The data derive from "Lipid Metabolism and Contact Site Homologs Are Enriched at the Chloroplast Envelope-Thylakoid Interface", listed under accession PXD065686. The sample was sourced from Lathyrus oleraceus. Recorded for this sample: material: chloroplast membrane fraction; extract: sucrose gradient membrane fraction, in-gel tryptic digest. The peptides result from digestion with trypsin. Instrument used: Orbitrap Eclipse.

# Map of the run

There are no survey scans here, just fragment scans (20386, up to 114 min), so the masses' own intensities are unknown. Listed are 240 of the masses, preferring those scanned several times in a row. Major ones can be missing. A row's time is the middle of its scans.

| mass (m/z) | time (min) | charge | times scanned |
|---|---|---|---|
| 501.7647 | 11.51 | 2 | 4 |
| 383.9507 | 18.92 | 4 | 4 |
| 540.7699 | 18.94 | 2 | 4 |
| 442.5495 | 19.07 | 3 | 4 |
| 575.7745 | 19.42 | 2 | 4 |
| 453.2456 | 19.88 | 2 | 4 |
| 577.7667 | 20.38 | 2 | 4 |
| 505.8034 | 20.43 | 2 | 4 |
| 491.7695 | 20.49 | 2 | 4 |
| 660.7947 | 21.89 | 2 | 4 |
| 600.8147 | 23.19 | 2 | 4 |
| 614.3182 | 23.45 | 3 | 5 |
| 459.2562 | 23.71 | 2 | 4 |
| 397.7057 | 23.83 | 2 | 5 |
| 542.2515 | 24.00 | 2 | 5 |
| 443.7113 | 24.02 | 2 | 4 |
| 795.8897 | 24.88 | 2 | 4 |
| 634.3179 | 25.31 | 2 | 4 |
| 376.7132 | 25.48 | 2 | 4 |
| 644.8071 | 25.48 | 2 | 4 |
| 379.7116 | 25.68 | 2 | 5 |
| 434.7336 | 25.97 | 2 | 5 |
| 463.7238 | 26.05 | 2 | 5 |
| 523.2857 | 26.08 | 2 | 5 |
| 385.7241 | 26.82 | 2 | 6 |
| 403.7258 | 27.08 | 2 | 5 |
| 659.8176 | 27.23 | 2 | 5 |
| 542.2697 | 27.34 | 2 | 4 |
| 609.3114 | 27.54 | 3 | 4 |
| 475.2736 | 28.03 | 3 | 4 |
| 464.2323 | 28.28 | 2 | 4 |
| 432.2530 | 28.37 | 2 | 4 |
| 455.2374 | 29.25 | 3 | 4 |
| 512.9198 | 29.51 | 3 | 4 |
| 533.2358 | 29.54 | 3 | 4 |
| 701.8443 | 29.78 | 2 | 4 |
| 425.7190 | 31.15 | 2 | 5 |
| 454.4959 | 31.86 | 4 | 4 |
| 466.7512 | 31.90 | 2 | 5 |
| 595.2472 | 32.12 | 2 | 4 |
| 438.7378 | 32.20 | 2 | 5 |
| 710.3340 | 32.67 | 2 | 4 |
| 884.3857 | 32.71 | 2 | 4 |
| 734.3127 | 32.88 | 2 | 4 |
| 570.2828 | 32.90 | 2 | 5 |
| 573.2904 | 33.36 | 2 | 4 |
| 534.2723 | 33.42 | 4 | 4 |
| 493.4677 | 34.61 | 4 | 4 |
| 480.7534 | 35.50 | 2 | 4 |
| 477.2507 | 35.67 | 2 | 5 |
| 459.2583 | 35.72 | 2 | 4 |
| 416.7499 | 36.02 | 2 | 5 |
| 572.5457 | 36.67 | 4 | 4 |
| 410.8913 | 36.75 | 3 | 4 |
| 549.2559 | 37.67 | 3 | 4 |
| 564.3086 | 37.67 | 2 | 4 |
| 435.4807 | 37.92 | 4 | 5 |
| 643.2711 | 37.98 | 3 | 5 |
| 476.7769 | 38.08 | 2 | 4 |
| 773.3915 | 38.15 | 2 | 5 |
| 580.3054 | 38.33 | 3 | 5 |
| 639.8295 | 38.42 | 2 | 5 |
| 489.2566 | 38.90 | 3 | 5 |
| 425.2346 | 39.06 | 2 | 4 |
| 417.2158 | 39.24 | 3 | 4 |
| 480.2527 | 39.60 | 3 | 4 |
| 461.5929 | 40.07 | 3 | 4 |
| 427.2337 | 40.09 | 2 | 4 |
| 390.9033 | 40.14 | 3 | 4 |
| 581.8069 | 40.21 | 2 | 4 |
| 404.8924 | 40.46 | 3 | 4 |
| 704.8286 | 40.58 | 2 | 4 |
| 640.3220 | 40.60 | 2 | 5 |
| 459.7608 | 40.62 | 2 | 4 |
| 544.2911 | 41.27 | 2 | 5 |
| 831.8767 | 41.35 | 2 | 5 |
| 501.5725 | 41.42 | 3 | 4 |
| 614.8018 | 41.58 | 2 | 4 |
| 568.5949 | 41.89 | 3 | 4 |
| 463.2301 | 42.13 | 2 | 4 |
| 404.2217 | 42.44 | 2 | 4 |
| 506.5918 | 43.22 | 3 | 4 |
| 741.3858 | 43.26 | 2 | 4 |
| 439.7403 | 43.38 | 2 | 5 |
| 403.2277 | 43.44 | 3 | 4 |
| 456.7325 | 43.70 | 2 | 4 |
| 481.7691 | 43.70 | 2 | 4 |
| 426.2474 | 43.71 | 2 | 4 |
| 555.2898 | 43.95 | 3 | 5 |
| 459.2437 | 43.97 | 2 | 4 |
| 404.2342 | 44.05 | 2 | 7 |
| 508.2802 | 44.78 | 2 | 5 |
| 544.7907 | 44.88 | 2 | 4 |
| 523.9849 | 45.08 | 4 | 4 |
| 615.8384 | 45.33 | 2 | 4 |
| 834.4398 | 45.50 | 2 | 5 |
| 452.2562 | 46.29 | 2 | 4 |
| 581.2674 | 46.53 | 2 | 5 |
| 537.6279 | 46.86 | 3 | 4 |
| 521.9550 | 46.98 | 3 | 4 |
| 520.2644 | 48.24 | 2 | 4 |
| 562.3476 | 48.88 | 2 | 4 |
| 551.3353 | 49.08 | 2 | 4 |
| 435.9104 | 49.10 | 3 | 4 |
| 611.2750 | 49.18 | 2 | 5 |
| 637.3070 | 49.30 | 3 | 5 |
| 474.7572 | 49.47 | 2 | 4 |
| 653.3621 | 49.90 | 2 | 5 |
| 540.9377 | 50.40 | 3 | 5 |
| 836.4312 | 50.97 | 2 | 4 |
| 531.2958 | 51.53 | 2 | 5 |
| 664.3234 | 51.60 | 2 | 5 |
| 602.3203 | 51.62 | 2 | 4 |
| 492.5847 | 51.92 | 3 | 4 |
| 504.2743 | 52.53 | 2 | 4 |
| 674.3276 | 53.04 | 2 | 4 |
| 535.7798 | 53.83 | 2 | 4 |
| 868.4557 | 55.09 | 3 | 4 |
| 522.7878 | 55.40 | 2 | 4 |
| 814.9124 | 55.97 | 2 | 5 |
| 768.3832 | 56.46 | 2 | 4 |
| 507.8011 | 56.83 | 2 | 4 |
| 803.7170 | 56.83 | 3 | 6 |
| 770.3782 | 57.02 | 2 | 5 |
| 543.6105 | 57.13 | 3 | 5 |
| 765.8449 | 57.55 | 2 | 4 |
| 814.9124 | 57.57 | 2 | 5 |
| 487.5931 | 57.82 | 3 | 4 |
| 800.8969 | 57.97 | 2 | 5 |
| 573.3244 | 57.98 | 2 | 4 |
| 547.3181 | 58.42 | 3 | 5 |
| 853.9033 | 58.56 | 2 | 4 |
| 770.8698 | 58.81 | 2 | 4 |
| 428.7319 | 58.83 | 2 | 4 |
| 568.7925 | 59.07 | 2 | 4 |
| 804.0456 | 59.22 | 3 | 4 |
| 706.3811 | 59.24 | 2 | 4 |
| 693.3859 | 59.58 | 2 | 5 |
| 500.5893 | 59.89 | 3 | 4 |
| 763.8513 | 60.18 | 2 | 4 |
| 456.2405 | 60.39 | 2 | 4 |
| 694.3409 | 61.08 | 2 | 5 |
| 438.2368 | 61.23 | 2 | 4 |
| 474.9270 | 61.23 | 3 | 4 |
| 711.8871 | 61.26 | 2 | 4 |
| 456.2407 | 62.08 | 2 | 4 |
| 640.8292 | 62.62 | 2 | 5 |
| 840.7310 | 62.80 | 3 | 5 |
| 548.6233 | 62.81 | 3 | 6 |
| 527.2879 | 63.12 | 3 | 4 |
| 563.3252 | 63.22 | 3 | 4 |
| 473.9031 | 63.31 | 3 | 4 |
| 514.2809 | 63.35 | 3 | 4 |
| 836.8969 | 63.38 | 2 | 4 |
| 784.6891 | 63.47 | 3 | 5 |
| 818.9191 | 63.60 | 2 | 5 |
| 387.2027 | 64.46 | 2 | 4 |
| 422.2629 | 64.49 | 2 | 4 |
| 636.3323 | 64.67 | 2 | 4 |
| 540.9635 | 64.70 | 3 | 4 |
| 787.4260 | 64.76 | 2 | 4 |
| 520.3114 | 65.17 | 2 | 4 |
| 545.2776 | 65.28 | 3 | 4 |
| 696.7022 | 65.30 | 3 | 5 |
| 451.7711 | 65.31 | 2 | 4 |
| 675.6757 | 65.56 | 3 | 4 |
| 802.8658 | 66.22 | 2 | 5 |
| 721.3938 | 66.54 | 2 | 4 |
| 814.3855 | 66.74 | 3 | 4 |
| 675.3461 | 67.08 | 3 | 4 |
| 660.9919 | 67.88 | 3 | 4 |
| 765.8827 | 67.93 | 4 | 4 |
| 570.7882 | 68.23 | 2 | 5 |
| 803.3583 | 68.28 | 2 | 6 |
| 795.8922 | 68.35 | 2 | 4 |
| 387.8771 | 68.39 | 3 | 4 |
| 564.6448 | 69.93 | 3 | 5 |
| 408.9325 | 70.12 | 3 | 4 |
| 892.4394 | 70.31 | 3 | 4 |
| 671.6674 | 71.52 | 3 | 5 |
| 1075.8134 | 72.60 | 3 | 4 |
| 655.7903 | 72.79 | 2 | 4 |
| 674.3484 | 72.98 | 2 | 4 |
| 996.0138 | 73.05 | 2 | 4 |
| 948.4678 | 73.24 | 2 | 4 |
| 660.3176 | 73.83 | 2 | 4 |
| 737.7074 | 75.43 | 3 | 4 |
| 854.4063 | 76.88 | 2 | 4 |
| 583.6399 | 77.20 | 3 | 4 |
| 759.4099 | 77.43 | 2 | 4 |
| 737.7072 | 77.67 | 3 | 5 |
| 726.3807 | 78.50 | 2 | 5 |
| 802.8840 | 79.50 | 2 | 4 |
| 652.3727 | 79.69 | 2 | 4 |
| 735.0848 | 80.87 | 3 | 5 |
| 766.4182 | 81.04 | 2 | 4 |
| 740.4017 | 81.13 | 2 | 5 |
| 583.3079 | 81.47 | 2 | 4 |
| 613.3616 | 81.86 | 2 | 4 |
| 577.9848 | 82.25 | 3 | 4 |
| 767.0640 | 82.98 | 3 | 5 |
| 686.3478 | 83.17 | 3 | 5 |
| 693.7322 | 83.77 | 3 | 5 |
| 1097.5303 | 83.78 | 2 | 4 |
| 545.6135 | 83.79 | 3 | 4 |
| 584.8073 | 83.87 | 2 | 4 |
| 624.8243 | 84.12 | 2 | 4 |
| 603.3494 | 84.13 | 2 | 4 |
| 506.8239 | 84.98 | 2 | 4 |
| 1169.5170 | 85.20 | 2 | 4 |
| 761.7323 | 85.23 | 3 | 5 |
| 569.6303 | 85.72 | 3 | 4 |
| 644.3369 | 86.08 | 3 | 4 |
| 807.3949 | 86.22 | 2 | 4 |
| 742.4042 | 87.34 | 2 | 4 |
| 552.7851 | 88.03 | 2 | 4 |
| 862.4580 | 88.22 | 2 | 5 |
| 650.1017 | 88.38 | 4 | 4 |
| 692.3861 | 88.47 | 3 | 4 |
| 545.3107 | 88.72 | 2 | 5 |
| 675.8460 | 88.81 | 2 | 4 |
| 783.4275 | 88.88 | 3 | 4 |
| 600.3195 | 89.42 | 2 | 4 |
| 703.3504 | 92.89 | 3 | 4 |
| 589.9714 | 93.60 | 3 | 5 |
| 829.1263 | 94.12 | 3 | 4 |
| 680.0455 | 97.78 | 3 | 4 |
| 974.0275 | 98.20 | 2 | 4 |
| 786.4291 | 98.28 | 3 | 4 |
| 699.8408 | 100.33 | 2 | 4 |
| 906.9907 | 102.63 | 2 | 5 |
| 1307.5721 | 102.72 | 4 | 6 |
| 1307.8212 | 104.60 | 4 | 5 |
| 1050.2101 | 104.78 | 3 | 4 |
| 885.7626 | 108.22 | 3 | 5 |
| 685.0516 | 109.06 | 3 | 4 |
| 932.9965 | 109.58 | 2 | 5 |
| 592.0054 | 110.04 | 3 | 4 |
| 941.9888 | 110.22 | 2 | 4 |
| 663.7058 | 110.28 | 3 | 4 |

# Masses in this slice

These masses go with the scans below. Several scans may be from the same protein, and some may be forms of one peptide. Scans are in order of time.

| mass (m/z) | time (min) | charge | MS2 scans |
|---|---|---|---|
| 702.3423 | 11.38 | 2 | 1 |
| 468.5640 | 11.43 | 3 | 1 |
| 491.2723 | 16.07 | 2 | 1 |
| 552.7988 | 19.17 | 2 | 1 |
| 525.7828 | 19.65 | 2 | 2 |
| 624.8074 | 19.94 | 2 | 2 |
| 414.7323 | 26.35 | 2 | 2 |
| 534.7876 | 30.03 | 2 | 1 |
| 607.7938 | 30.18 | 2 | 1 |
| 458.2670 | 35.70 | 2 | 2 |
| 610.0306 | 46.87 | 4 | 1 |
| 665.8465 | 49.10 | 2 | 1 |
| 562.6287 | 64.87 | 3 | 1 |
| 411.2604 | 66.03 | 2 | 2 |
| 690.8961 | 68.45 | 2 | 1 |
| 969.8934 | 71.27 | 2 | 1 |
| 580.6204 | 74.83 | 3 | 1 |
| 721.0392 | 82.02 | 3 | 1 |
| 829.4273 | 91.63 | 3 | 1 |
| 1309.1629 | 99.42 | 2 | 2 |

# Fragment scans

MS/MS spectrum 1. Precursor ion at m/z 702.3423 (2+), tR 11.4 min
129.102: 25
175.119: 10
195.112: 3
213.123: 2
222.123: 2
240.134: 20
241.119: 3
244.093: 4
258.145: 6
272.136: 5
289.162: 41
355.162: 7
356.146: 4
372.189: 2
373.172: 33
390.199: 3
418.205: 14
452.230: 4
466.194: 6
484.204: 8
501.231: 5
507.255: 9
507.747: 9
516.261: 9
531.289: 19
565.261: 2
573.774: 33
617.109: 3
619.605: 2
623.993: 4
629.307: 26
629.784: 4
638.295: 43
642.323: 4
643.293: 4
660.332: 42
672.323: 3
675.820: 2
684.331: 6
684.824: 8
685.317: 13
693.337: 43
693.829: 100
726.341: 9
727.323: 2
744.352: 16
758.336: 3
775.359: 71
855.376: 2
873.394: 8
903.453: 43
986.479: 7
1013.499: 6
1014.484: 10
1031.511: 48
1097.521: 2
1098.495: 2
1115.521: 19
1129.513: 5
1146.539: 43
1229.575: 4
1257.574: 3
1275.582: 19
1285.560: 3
Annotated peaks: 175.119 (y1), 289.162 (y2), 418.205 (y3), 531.289 (y4), 660.332 (y5), 775.359 (y6), 903.453 (y7), 452.230 (y7^2+), 1031.511 (y8), 516.261 (y8^2+), 1146.539 (y9), 573.774 (y9^2+), 1275.582 (y10), 638.295 (y10^2+), 258.145 (b2), 373.172 (b3), 501.231 (b4), 744.352 (b6), 873.394 (b7), 986.479 (b8), 1115.521 (b9), 1229.575 (b10), 272.136 (y2-17), 642.323 (y5-18), 758.336 (y6-17), 1013.499 (y8-18), 1014.484 (y8-17), 507.255 (y8-18^2+), 507.747 (y8-17^2+), 1129.513 (y9-17), 565.261 (y9-17^2+), 1257.574 (y10-18), 629.784 (y10-17^2+), 240.134 (b2-18), 241.119 (b2-17), 355.162 (b3-18), 356.146 (b3-17), 484.204 (b4-17), 726.341 (b6-18), 727.323 (b6-17), 1097.521 (b9-18), 1098.495 (b9-17), 693.337 (prec-18^2+), 693.829 (prec-17^2+), 244.093 (int DQ), 372.189 (int DQK)
ID: KEDQKDEIENR
Match confidence: firm, 99%
From: Protein TIC 214 (ycf1, A0A0F6NG81)

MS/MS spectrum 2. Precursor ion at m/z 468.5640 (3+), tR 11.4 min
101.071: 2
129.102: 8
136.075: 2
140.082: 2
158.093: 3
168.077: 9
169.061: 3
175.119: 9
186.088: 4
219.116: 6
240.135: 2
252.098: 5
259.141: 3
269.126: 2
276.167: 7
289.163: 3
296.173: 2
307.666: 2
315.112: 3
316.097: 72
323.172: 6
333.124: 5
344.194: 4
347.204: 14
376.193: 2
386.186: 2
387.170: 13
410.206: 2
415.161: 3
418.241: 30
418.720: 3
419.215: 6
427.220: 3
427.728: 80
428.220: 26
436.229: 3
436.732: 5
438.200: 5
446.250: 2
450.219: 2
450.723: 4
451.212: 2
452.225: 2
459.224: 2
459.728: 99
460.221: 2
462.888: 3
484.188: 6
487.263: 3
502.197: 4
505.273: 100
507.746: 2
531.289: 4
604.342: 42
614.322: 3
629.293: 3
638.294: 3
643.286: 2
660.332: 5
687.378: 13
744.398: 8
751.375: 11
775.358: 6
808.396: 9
The same neutral mass as scan 1, in a different charge state and at about the same time. The peaks in common include scan 1's y1, y2, y4, y5, y6 and y10^2+.
Annotated peaks: 175.119 (y1), 289.163 (y2), 531.289 (y4), 660.332 (y5), 775.358 (y6), 638.294 (y10^2+), 158.093 (y1-17), 507.746 (y8-17^2+), 629.293 (y10-18^2+), 240.135 (b2-18), 462.888 (prec-17^3+), 101.071 (immonium Q)
ID: KEDQKDEIENR
Match confidence: good, 90%
From: Protein TIC 214 (ycf1, A0A0F6NG81)
Probably mixed in: QGM(ox)VSAATR (2+), giving 186.088 (b2), 276.167 (y2), 333.124 (b3), 347.204 (y3), 418.241 (y4), 505.273 (y5), 604.342 (y6), 751.375 (y7), 808.396 (y8)

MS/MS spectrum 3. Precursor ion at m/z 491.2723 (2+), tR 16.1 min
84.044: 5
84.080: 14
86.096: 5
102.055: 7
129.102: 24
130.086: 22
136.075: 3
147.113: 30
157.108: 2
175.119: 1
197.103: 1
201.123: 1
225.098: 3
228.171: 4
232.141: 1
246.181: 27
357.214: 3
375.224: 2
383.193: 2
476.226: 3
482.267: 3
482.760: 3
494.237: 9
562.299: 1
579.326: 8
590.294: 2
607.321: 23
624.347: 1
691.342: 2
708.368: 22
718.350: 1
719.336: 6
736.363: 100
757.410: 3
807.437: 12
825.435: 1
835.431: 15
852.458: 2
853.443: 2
Annotated peaks: 147.113 (y1), 246.181 (y2), 375.224 (y3), 825.435 (y7), 494.237 (b4), 607.321 (b5), 736.363 (b6), 835.431 (b7), 129.102 (y1-18), 130.086 (y1-17), 228.171 (y2-18), 357.214 (y3-18), 476.226 (b4-18), 590.294 (b5-17), 718.350 (b6-18), 719.336 (b6-17), 579.326 (a5), 708.368 (a6), 807.437 (a7), 482.267 (prec-18^2+), 482.760 (prec-17^2+), 201.123 (int SL), 84.044 (immonium E-18), 84.080 (immonium K-17), 86.096 (immonium L/I), 102.055 (immonium E), 136.075 (immonium Y)
ID: RYSSLEVK
Match confidence: firm, 99%
From: ABC transporter I member 11 (KIW84_035469, A0A9D4Y1D5)

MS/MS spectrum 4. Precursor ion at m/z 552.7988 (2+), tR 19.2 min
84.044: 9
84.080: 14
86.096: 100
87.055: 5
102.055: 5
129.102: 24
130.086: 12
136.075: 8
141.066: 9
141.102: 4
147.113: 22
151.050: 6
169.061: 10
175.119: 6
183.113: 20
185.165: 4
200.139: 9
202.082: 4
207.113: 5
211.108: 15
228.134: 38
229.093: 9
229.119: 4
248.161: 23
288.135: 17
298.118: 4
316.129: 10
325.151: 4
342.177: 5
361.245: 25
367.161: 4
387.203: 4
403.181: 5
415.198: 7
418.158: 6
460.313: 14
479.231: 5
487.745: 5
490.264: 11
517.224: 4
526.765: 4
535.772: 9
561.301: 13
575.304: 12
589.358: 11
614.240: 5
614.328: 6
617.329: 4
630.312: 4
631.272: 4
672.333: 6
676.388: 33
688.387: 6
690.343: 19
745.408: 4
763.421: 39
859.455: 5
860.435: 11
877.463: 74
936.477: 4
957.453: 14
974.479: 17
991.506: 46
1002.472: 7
Annotated peaks: 147.113 (y1), 248.161 (y2), 361.245 (y3), 460.313 (y4), 589.358 (y5), 676.388 (y6), 763.421 (y7), 877.463 (y8), 991.506 (y9), 228.134 (b2), 342.177 (b3), 129.102 (y1-18), 130.086 (y1-17), 745.408 (y7-18), 859.455 (y8-18), 860.435 (y8-17), 974.479 (y9-17), 487.745 (y9-17^2+), 211.108 (b2-17), 325.151 (b3-17), 200.139 (a2), 202.082 (int NS), 229.093 (int NN), 229.119 (int EV), 403.181 (int SSEV), 418.158 (int NSSE), 84.044 (immonium E-18), 84.080 (immonium K-17), 86.096 (immonium L/I), 87.055 (immonium N), 102.055 (immonium E)
ID: INNSSEVLTK
Match confidence: firm, 99%
From: Protein TIC 214 (ycf1, A0A0F6NG81)

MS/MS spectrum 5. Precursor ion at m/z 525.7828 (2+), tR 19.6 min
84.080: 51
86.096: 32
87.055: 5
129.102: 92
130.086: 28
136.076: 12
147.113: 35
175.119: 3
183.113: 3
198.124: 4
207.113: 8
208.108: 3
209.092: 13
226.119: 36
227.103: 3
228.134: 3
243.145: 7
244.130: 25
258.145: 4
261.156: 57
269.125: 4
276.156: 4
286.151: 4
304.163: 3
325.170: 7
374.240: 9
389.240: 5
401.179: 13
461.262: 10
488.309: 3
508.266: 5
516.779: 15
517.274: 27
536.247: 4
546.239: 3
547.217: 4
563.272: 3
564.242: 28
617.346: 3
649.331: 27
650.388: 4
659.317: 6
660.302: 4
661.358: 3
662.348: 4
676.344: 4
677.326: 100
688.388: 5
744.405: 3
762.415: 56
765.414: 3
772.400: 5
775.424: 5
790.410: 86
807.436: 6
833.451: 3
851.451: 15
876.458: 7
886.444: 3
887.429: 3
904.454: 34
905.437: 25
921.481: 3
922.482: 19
Annotated peaks: 147.113 (y1), 261.156 (y2), 374.240 (y3), 650.388 (y5), 765.414 (y6), 461.262 (y7^2+), 286.151 (b2), 401.179 (b3), 564.242 (b4), 677.326 (b5), 790.410 (b6), 904.454 (b7), 129.102 (y1-18), 130.086 (y1-17), 243.145 (y2-18), 244.130 (y2-17), 269.125 (b2-17), 547.217 (b4-17), 659.317 (b5-18), 660.302 (b5-17), 772.400 (b6-18), 886.444 (b7-18), 887.429 (b7-17), 536.247 (a4), 649.331 (a5), 762.415 (a6), 876.458 (a7), 516.779 (prec-18^2+), 517.274 (prec-17^2+), 228.134 (int IN), 84.080 (immonium K-17), 86.096 (immonium L/I), 87.055 (immonium N), 136.076 (immonium Y)
ID: ERDYLINK
Match confidence: firm, 99%
From: Protein TIC 214 (ycf1, A0A0F6NG81)
Probably mixed in: KAYAEVLEK (2+), giving 276.156 (y2), 389.240 (y3), 488.309 (y4), 662.348 (b6), 688.388 (y6), 851.451 (y7)

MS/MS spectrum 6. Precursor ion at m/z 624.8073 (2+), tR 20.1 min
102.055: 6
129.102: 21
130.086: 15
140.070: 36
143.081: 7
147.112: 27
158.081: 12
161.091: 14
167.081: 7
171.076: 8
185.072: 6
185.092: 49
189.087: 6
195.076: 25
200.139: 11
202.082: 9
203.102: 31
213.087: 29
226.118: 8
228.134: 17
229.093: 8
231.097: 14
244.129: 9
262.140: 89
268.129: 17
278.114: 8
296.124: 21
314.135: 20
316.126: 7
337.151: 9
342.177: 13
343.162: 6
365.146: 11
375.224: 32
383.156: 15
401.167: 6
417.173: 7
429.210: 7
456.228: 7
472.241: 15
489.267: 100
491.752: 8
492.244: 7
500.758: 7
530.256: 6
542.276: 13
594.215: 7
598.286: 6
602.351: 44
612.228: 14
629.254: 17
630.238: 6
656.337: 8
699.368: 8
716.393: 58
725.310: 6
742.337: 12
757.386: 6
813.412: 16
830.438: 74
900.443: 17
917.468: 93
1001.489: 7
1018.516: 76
Annotated peaks: 147.112 (y1), 262.140 (y2), 375.224 (y3), 489.267 (y4), 602.351 (y5), 716.393 (y6), 830.438 (y7), 917.468 (y8), 1018.516 (y9), 231.097 (b2), 129.102 (y1-18), 130.086 (y1-17), 244.129 (y2-18), 472.241 (y4-17), 699.368 (y6-17), 813.412 (y7-17), 900.443 (y8-17), 1001.489 (y9-17), 500.758 (y9-18^2+), 213.087 (b2-18), 314.135 (b3-18), 401.167 (b4-18), 629.254 (b6-18), 630.238 (b6-17), 742.337 (b7-18), 102.055 (a1), 203.102 (a2), 161.091 (int TS-28), 171.076 (int TS-18), 189.087 (int TS), 200.139 (int NI-28), 202.082 (int SN), 228.134 (int NI), 229.093 (int NN), 316.126 (int SNN), 342.177 (int NNI), 343.162 (int NID), 417.173 (int TSNN), 429.210 (int SNNI)
ID: ETTSNNINIDK
Match confidence: firm, 99%
From: Protein TIC 214 (ycf1, A0A0F6NG81)

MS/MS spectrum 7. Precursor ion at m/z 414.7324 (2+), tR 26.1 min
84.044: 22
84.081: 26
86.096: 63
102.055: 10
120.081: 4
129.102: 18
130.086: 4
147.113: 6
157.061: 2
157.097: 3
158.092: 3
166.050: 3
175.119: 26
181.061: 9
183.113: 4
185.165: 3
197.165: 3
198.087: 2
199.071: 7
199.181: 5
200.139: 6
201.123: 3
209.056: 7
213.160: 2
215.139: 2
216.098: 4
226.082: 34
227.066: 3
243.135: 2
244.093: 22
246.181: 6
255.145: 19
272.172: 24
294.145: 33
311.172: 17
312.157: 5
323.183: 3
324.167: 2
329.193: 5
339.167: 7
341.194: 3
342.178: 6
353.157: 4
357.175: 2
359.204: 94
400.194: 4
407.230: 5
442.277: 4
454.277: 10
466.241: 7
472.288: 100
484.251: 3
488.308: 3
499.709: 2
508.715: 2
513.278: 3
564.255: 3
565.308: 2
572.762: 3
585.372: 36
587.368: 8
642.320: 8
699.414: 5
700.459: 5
Annotated peaks: 175.119 (y1), 272.172 (y2), 359.204 (y3), 472.288 (y4), 585.372 (y5), 699.414 (y6), 244.093 (b2), 357.175 (b3), 158.092 (y1-17), 255.145 (y2-17), 341.194 (y3-18), 342.178 (y3-17), 454.277 (y4-18), 226.082 (b2-18), 227.066 (b2-17), 339.167 (b3-18), 102.055 (a1), 216.098 (a2), 183.113 (int LS-18), 201.123 (int LS), 84.044 (immonium E-18), 86.096 (immonium L/I)
ID: ENILSPR
Match confidence: tentative, 50%
Other candidates: ENLLSPR (tentative, 50%)
Mass alone cannot separate the I and L versions.
From: Protein TIC 214 (ycf1, A0A0F6NG81)

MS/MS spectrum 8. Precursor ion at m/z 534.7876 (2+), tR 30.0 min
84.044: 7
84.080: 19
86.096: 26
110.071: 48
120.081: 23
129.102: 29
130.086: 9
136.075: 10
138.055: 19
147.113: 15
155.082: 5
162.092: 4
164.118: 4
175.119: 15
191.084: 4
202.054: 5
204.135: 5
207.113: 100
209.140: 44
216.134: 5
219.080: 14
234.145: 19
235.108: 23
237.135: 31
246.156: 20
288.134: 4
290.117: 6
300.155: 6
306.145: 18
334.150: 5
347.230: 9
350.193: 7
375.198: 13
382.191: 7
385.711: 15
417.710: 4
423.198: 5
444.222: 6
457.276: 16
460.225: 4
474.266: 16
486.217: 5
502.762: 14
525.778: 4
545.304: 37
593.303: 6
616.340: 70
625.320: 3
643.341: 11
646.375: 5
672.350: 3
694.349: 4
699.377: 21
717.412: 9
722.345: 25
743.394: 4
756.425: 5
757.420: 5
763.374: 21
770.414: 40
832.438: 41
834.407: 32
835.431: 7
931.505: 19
Annotated peaks: 147.113 (y1), 234.145 (y2), 347.230 (y3), 646.375 (y6), 717.412 (y7), 832.438 (y8), 931.505 (y9), 237.135 (b2), 423.198 (b4), 593.303 (b6), 722.345 (b7), 835.431 (b8), 129.102 (y1-18), 130.086 (y1-17), 216.134 (y2-18), 334.150 (b3-18), 209.140 (a2), 694.349 (a7), 525.778 (prec-18^2+), 300.155 (int DAL), 84.044 (immonium E-18), 84.080 (immonium K-17), 86.096 (immonium L/I), 110.071 (immonium H)
ID: HVDALGELSK
Match confidence: firm, 99%
From: Uncharacterized protein (KIW84_066526, A0A9D5ABA5)
Probably mixed in: SFAM(ox)AAVEAR (2+), giving 175.119 (y1), 235.108 (b2), 246.156 (y2), 306.145 (b3), 375.198 (y3), 474.266 (y4), 545.304 (y5), 616.340 (y6), 763.374 (y7)

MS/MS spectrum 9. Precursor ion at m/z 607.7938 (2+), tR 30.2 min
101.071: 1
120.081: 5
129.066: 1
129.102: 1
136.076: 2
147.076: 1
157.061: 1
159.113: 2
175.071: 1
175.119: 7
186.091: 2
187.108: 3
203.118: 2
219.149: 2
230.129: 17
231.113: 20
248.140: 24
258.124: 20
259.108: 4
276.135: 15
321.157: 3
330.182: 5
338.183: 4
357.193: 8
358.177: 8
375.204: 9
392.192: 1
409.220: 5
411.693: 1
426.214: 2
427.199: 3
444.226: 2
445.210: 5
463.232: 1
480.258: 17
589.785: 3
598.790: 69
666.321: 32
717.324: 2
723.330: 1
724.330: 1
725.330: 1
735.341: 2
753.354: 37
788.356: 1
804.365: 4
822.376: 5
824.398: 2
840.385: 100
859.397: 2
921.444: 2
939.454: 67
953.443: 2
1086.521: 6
Annotated peaks: 175.119 (y1), 338.183 (y2), 409.220 (y3), 480.258 (y4), 666.321 (y6), 753.354 (y7), 840.385 (y8), 939.454 (y9), 1086.521 (y10), 276.135 (b2), 375.204 (b3), 321.157 (y2-17), 392.192 (y3-17), 463.232 (y4-17), 822.376 (y8-18), 411.693 (y8-18^2+), 921.444 (y9-18), 258.124 (b2-18), 259.108 (b2-17), 357.193 (b3-18), 358.177 (b3-17), 444.226 (b4-18), 445.210 (b4-17), 717.324 (b7-18), 788.356 (b8-18), 859.397 (b9-18), 101.071 (a1), 248.140 (a2), 598.790 (prec-18^2+), 147.076 (int SS-28), 157.061 (int SS-18), 159.113 (int VS-28), 175.071 (int SS), 187.108 (int VS), 120.081 (immonium F), 136.076 (immonium Y)
ID: QFVSSGEAAYR
Match confidence: firm, 99%
From: Uncharacterized protein (KIW84_066526, A0A9D5ABA5)

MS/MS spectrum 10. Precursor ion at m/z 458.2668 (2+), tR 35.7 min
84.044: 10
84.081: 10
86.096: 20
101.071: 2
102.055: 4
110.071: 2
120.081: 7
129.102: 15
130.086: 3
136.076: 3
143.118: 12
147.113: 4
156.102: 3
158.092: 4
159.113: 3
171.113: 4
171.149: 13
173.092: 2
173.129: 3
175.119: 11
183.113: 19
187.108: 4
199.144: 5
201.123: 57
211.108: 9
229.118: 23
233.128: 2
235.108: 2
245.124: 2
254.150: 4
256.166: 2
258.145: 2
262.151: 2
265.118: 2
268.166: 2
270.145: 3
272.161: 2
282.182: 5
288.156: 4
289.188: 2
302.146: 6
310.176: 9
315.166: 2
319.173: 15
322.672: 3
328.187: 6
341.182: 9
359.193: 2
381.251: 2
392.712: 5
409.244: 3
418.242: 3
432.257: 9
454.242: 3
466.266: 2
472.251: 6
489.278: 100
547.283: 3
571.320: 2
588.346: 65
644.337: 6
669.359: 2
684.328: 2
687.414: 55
Annotated peaks: 175.119 (y1), 262.151 (y2), 319.173 (y3), 432.257 (y4), 489.278 (y5), 588.346 (y6), 687.414 (y7), 229.118 (b2), 328.187 (b3), 158.092 (y1-17), 245.124 (y2-17), 302.146 (y3-17), 472.251 (y5-17), 571.320 (y6-17), 211.108 (b2-18), 310.176 (b3-18), 409.244 (b4-18), 466.266 (b5-18), 102.055 (a1), 201.123 (a2), 143.118 (int GL-28), 171.113 (int GL), 171.149 (int VV-28), 199.144 (int VV), 256.166 (int VVG), 258.145 (int LGS), 315.166 (int GLGS), 84.044 (immonium E-18), 86.096 (immonium L/I)
ID: EVVVGLGSR
Match confidence: firm, 99%
From: Uncharacterized protein (KIW84_066526, A0A9D5ABA5)

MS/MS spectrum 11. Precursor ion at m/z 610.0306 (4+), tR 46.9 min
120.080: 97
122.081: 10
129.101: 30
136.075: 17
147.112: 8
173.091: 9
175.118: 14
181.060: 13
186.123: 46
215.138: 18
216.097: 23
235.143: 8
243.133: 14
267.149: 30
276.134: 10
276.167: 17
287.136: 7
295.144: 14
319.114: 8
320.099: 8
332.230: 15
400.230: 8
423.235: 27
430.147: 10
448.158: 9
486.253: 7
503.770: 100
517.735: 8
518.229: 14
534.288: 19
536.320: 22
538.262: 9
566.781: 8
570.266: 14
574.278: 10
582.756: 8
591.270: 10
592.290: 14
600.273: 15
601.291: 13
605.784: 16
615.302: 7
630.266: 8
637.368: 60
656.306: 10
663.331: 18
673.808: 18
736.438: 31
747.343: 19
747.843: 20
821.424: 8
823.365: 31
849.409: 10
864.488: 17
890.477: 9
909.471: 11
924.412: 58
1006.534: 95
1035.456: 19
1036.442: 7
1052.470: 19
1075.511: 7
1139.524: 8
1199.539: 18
Annotated peaks: 147.112 (y1), 332.230 (y3), 534.288 (y5), 663.331 (y6), 823.365 (y7), 924.412 (y8), 1052.470 (y9), 1199.539 (y10), 600.273 (y10^2+), 673.808 (y11^2+), 747.343 (y12^2+), 570.266 (y14^3+), 243.133 (b2), 486.253 (b4), 615.302 (b5), 129.101 (y1-18), 1035.456 (y9-17), 517.735 (y9-18^2+), 518.229 (y9-17^2+), 591.270 (y10-18^2+), 215.138 (a2), 605.784 (prec-17^4+), 120.080 (immonium F), 747.843 (y12^2+ isotope)
ID: IEKDENSQFFFQTC(cam)ESDGKK
Match confidence: firm, 99%
From: Protein TIC 214 (ycf1, A0A0F6NG81)

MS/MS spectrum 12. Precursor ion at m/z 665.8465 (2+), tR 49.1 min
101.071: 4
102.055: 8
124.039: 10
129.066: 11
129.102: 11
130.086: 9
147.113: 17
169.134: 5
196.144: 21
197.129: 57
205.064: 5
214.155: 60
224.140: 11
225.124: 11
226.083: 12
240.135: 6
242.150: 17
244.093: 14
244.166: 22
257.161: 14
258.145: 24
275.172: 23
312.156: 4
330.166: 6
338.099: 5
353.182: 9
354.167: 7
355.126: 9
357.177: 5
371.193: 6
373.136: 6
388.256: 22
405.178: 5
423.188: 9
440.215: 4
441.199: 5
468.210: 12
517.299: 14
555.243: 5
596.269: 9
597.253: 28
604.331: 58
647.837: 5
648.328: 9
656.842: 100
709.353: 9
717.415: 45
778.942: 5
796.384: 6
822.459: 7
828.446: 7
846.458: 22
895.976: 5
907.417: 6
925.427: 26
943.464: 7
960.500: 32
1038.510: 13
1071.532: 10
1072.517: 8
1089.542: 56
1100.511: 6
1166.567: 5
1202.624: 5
Annotated peaks: 147.113 (y1), 275.172 (y2), 388.256 (y3), 517.299 (y4), 604.331 (y5), 717.415 (y6), 846.458 (y7), 960.500 (y8), 1089.542 (y9), 1202.624 (y10), 242.150 (b2), 371.193 (b3), 129.102 (y1-18), 130.086 (y1-17), 257.161 (y2-18), 258.145 (y2-17), 828.446 (y7-18), 1071.532 (y9-18), 1072.517 (y9-17), 224.140 (b2-18), 225.124 (b2-17), 353.182 (b3-18), 354.167 (b3-17), 468.210 (b4-17), 596.269 (b5-18), 597.253 (b5-17), 709.353 (b6-18), 796.384 (b7-18), 925.427 (b8-18), 1038.510 (b9-18), 1166.567 (b10-18), 101.071 (a1), 214.155 (a2), 656.842 (prec-18^2+), 226.083 (int EN-18), 244.093 (int EN), 312.156 (int ELS-18), 330.166 (int ELS), 355.126 (int ENE-18), 357.177 (int IEN), 373.136 (int ENE), 102.055 (immonium E)
ID: QIENELSEIQK
Match confidence: firm, 99%
From: Protein TIC 214 (ycf1, A0A0F6NG81)

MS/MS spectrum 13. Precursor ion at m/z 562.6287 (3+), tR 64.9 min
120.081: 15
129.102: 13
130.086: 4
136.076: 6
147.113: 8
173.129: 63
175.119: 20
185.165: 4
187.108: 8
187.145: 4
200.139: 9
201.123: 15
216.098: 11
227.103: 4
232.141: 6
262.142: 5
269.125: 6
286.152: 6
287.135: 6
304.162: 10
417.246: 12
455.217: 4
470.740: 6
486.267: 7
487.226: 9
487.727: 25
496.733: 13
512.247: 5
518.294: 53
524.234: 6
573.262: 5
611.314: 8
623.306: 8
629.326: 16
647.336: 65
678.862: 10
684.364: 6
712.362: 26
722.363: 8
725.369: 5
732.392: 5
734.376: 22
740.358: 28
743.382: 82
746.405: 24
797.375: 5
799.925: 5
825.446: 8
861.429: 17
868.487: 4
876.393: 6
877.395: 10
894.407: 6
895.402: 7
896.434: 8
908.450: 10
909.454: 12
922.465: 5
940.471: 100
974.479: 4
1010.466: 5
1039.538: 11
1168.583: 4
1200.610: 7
Annotated peaks: 175.119 (y1), 304.162 (y2), 417.246 (y3), 518.294 (y4), 647.336 (y5), 746.405 (y6), 861.429 (y7), 1200.610 (y10), 678.862 (y11^2+), 743.382 (y12^2+), 799.925 (y13^2+), 201.123 (b2), 486.267 (b4), 712.362 (b6), 825.446 (b7), 940.471 (b8), 470.740 (b8^2+), 1039.538 (b9), 1168.583 (b10), 286.152 (y2-18), 287.135 (y2-17), 629.326 (y5-18), 734.376 (y12-18^2+), 922.465 (b8-18), 173.129 (a2), 684.364 (a6), 227.103 (int PE), 455.217 (int PELD), 512.247 (int ERPE)
ID: SLERPELDVETLER
Match confidence: firm, 99%
From: Tyrosine--tRNA ligase (KIW84_054313, A0A9D4WV17)

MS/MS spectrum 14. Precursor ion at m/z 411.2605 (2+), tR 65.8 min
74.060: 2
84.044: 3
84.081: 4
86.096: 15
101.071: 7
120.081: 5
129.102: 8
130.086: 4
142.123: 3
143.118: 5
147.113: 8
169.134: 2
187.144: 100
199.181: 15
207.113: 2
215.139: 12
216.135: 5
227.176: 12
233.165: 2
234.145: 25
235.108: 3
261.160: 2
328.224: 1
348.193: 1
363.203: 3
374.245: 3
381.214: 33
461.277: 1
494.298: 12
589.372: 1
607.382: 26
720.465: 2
Annotated peaks: 147.113 (y1), 234.145 (y2), 381.214 (y3), 494.298 (y4), 607.382 (y5), 720.465 (y6), 215.139 (b2), 328.224 (b3), 129.102 (y1-18), 130.086 (y1-17), 216.135 (y2-18), 363.203 (y3-18), 589.372 (y5-18), 74.060 (a1), 187.144 (a2), 199.181 (int LL-28), 207.113 (int FS-28), 227.176 (int LL), 233.165 (int IF-28), 235.108 (int FS), 261.160 (int IF), 348.193 (int IFS), 374.245 (int LIF), 461.277 (int LIFS), 84.081 (immonium K-17), 86.096 (immonium L/I), 120.081 (immonium F)
ID: TLLIFSK
Match confidence: firm, 99%
From: Protein TIC 214 (ycf1, A0A0F6NG81)

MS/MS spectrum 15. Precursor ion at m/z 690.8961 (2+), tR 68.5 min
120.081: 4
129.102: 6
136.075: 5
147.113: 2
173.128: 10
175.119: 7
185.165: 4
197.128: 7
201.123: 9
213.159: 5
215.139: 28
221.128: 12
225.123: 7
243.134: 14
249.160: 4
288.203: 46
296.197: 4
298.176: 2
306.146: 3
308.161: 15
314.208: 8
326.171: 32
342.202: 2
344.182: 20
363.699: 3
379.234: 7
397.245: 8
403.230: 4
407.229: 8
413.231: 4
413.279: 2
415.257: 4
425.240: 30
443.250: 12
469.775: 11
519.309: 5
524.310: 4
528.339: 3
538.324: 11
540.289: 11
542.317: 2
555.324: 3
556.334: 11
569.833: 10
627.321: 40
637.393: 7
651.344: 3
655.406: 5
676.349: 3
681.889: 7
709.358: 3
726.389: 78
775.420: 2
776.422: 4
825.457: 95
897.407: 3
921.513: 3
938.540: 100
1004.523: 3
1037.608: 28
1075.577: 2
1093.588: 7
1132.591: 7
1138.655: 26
Annotated peaks: 175.119 (y1), 288.203 (y2), 403.230 (y3), 540.289 (y4), 627.321 (y5), 726.389 (y6), 363.699 (y6^2+), 825.457 (y7), 413.231 (y7^2+), 938.540 (y8), 469.775 (y8^2+), 1037.608 (y9), 519.309 (y9^2+), 1138.655 (y10), 569.833 (y10^2+), 243.134 (b2), 344.182 (b3), 443.250 (b4), 556.334 (b5), 655.406 (b6), 1093.588 (b10), 709.358 (y6-17), 921.513 (y8-17), 225.123 (b2-18), 326.171 (b3-18), 425.240 (b4-18), 538.324 (b5-18), 637.393 (b6-18), 1075.577 (b10-18), 215.139 (a2), 415.257 (a4), 528.339 (a5), 681.889 (prec-18^2+), 173.128 (int TV-28), 185.165 (int VL-28), 201.123 (int TV), 213.159 (int VL), 296.197 (int LTV-18), 314.208 (int LTV), 413.279 (int TVLV)
ID: ELTVLVVSHDLR
Match confidence: firm, 99%
From: ABC transporter I member 11 (KIW84_035469, A0A9D4Y1D5)

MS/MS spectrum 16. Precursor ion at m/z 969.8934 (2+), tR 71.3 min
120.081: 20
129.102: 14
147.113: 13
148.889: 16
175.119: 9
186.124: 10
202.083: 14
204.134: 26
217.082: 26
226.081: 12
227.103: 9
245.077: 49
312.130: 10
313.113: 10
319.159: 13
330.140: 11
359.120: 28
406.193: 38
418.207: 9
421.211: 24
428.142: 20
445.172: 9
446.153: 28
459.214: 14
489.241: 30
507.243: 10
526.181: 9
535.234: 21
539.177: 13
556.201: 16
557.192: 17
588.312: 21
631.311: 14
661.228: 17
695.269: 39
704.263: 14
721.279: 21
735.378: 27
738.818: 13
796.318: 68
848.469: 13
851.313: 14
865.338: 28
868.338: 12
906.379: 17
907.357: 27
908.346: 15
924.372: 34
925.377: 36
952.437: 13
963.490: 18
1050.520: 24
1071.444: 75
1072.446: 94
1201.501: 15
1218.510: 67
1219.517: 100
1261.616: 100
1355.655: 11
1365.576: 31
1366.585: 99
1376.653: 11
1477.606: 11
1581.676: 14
Annotated peaks: 147.113 (y1), 204.134 (y2), 319.159 (y3), 406.193 (y4), 535.234 (y5), 695.269 (y6), 796.318 (y7), 924.372 (y8), 1071.444 (y9), 1218.510 (y10), 1365.576 (y11), 245.077 (b2), 359.120 (b3), 446.153 (b4), 721.279 (b6), 868.338 (b7), 129.102 (y1-18), 186.124 (y2-18), 907.357 (y8-17), 428.142 (b4-18), 556.201 (b5-18), 851.313 (b7-17), 217.082 (a2), 202.083 (int NS), 312.130 (int NSQ-18), 330.140 (int NSQ), 120.081 (immonium F), 925.377 (y8 isotope), 1072.446 (y9 isotope), 1219.517 (y10 isotope)
ID: DENSQFFFQTC(cam)ESDGK
Match confidence: firm, 99%
From: Protein TIC 214 (ycf1, A0A0F6NG81)

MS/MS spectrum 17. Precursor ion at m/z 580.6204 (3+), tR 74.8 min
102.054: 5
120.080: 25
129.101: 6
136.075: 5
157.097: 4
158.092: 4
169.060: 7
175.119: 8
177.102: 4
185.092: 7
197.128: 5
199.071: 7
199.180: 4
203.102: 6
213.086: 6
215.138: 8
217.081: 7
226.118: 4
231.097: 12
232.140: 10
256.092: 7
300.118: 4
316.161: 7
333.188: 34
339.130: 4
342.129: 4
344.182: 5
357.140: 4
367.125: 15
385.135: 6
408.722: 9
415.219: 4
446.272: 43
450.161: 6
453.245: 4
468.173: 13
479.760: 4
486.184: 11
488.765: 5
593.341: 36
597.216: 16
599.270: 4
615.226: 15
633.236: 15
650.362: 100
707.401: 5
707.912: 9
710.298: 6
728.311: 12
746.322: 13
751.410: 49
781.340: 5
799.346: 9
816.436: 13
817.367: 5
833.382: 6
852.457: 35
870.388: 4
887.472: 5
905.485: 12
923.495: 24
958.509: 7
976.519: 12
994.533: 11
Annotated peaks: 175.119 (y1), 232.140 (y2), 333.188 (y3), 446.272 (y4), 593.341 (y5), 650.362 (y6), 751.410 (y7), 852.457 (y8), 923.495 (y9), 994.533 (y10), 633.236 (b6), 746.322 (b7), 158.092 (y1-17), 316.161 (y3-17), 905.485 (y9-18), 453.245 (y9-18^2+), 976.519 (y10-18), 488.765 (y10-18^2+), 169.060 (b2-18), 256.092 (b3-18), 385.135 (b4-18), 486.184 (b5-18), 615.226 (b6-18), 728.311 (b7-18), 799.346 (b8-18), 870.388 (b9-18), 102.054 (a1), 185.092 (int TT-18), 197.128 (int IT-18), 199.071 (int SE-18), 203.102 (int TT), 213.086 (int ET-18), 215.138 (int IT), 217.081 (int SE), 231.097 (int ET), 344.182 (int TEI), 415.219 (int TEIA), 120.080 (immonium F)
ID: EGSETEIAATTGFITGR
Match confidence: firm, 99%
From: Protein TIC 214 (ycf1, A0A0F6NG81)

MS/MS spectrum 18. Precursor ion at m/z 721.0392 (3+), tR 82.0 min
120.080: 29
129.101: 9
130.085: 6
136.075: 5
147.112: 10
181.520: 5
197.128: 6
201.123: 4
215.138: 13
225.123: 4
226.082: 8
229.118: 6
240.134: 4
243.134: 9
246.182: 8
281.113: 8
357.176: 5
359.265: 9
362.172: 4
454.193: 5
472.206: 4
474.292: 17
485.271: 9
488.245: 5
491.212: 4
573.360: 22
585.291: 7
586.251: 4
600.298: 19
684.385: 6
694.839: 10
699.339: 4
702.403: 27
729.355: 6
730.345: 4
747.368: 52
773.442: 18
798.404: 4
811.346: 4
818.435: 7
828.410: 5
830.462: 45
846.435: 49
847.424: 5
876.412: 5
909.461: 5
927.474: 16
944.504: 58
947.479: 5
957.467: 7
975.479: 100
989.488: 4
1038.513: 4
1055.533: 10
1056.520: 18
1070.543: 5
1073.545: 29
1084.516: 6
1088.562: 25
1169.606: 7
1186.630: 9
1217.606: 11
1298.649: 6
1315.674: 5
Annotated peaks: 147.112 (y1), 246.182 (y2), 359.265 (y3), 474.292 (y4), 573.360 (y5), 702.403 (y6), 773.442 (y7), 830.462 (y8), 944.504 (y9), 1073.545 (y10), 1186.630 (y11), 1315.674 (y12), 485.271 (b4), 600.298 (b5), 747.368 (b6), 846.435 (b7), 975.479 (b8), 488.245 (b8^2+), 1088.562 (b9), 1217.606 (b10), 694.839 (b12^2+), 129.101 (y1-18), 130.085 (y1-17), 927.474 (y9-17), 1055.533 (y10-18), 1056.520 (y10-17), 1169.606 (y11-17), 1298.649 (y12-17), 240.134 (b2-18), 729.355 (b6-18), 957.467 (b8-18), 1070.543 (b9-18), 818.435 (a7), 947.479 (a8), 201.123 (int VE-28), 215.138 (int EL-28), 225.123 (int EL-18), 229.118 (int VE), 243.134 (int EL), 357.176 (int EQV), 362.172 (int VDF), 472.206 (int EQVD), 491.212 (int DFVE), 120.080 (immonium F)
ID: KEQVDFVELENGAEVDLVK
Match confidence: firm, 99%
From: Protein TIC 214 (ycf1, A0A0F6NG81)

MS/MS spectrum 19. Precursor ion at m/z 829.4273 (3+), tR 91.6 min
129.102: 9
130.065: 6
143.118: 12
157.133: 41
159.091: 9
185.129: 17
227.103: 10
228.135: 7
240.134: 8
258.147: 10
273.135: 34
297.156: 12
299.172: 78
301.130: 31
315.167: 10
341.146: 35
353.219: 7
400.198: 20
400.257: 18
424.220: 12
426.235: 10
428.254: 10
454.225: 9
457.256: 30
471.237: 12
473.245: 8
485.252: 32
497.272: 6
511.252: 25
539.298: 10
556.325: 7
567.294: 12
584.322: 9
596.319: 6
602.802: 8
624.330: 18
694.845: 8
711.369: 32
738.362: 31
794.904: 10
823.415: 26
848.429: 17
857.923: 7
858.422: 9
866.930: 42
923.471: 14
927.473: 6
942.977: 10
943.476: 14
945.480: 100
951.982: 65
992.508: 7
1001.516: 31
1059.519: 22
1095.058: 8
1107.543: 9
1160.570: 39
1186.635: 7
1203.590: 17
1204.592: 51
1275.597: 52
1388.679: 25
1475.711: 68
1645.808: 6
Annotated peaks: 424.220 (y4), 511.252 (y5), 624.330 (y6), 711.369 (y7), 848.429 (y8), 945.480 (y9), 473.245 (y9^2+), 1059.519 (y10), 1160.570 (y11), 1275.597 (y12), 1388.679 (y13), 694.845 (y13^2+), 1475.711 (y14), 738.362 (y14^2+), 794.904 (y15^2+), 1645.808 (y16), 823.415 (y16^2+), 866.930 (y17^2+), 923.471 (y18^2+), 951.982 (y19^2+), 1001.516 (y20^2+), 185.129 (b2), 299.172 (b3), 485.252 (b4), 584.322 (b5), 129.102 (y1-18), 927.473 (y9-18), 857.923 (y17-18^2+), 858.422 (y17-17^2+), 942.977 (y19-18^2+), 943.476 (y19-17^2+), 992.508 (y20-18^2+), 567.294 (b5-17), 157.133 (a2), 457.256 (a4), 556.325 (a5), 228.135 (int IN), 240.134 (int GLS-18), 258.147 (int GLS), 273.135 (int NW-28), 301.130 (int NW), 315.167 (int GLSG), 400.198 (int NWV), 159.091 (immonium W)
ID: AINWVGLSGISLDTNPHSLSGGYK
Match confidence: firm, 99%
From: ABC transporter I member 11 (KIW84_035469, A0A9D4Y1D5)

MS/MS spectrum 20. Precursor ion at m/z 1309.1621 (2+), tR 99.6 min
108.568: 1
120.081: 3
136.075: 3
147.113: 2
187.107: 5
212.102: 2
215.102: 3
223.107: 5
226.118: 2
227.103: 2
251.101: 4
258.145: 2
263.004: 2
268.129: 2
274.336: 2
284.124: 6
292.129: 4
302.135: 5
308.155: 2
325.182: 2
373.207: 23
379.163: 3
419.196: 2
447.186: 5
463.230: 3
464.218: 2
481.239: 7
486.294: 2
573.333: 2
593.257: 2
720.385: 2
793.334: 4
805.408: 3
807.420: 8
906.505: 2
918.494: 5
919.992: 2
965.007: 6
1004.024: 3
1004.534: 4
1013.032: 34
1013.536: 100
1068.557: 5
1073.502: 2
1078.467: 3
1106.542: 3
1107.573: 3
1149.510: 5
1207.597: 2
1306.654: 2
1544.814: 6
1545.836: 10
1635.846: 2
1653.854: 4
Annotated peaks: 147.113 (y1), 373.207 (y3), 486.294 (y4), 573.333 (y5), 720.385 (y6), 807.420 (y7), 906.505 (y8), 1107.573 (y10), 1544.814 (y14), 1013.032 (y19^2+), 215.102 (b2), 302.135 (b3), 593.257 (b5), 1073.502 (b10), 258.145 (y2-18), 1004.024 (y19-18^2+), 1004.534 (y19-17^2+), 1068.557 (y20-17^2+), 284.124 (b3-18), 447.186 (b4-18), 187.107 (a2), 212.102 (int PN), 223.107 (int SY-28), 226.118 (int QP), 227.103 (int PE), 251.101 (int SY), 292.129 (int YQ), 379.163 (int SYQ), 481.239 (int PPGTQ), 120.081 (immonium F), 136.075 (immonium Y)
ID: DVSYQPPGTQPNLLNSVSFSLPEK
Match confidence: firm, 99%
From: ABC transporter I member 11 (KIW84_035469, A0A9D4Y1D5)

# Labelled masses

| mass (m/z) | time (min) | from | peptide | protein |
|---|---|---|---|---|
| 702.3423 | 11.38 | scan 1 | KEDQKDEIENR | ycf1 |
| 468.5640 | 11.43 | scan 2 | KEDQKDEIENR | ycf1 |
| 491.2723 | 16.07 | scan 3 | RYSSLEVK | ABC transporter I member 11 (A0A9D4Y1D5) |
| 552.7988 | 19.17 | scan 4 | INNSSEVLTK | ycf1 |
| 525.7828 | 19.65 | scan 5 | ERDYLINK | ycf1 |
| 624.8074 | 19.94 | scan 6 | ETTSNNINIDK | ycf1 |
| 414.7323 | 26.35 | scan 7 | ENILSPR (I or L uncertain) | ycf1 |
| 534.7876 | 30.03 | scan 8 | HVDALGELSK | Uncharacterized protein (A0A9D5ABA5) |
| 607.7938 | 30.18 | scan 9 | QFVSSGEAAYR | Uncharacterized protein (A0A9D5ABA5) |
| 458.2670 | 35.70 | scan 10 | EVVVGLGSR | Uncharacterized protein (A0A9D5ABA5) |
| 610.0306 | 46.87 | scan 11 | IEKDENSQFFFQTC(cam)ESDGKK | ycf1 |
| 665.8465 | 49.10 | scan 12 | QIENELSEIQK | ycf1 |
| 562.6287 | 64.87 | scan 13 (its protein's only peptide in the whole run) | SLERPELDVETLER | Tyrosine--tRNA ligase (A0A9D4WV17) (rests on one peptide) |
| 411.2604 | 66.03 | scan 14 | TLLIFSK | ycf1 |
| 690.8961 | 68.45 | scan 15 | ELTVLVVSHDLR | ABC transporter I member 11 (A0A9D4Y1D5) |
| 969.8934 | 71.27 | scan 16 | DENSQFFFQTC(cam)ESDGK | ycf1 |
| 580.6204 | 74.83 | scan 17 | EGSETEIAATTGFITGR | ycf1 |
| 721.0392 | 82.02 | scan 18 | KEQVDFVELENGAEVDLVK | ycf1 |
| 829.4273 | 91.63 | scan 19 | AINWVGLSGISLDTNPHSLSGGYK | ABC transporter I member 11 (A0A9D4Y1D5) |
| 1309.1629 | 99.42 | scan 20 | DVSYQPPGTQPNLLNSVSFSLPEK | ABC transporter I member 11 (A0A9D4Y1D5) |

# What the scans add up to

- Scans 1, 2, 4, 5, 6, 7, 11, 12, 14, 16, 17 and 18: 11 peptides of Protein TIC 214 (ycf1, A0A0F6NG81). These scans cover residues 53-69, 302-312, 348-367, 759-769, 968-978, 1283-1308, 1488-1495, 1620-1626 and 1655-1664 of its 1720 residues.
- Scans 3, 15, 19 and 20: 4 peptides of ABC transporter I member 11 (KIW84_035469, A0A9D4Y1D5). These scans cover residues 62-93, 191-214 and 257-268 of its 293 residues.
- Scans 8, 9 and 10: 3 peptides of Uncharacterized protein (KIW84_066526, A0A9D5ABA5). These scans cover residues 80-90, 165-173 and 346-355 of its 426 residues.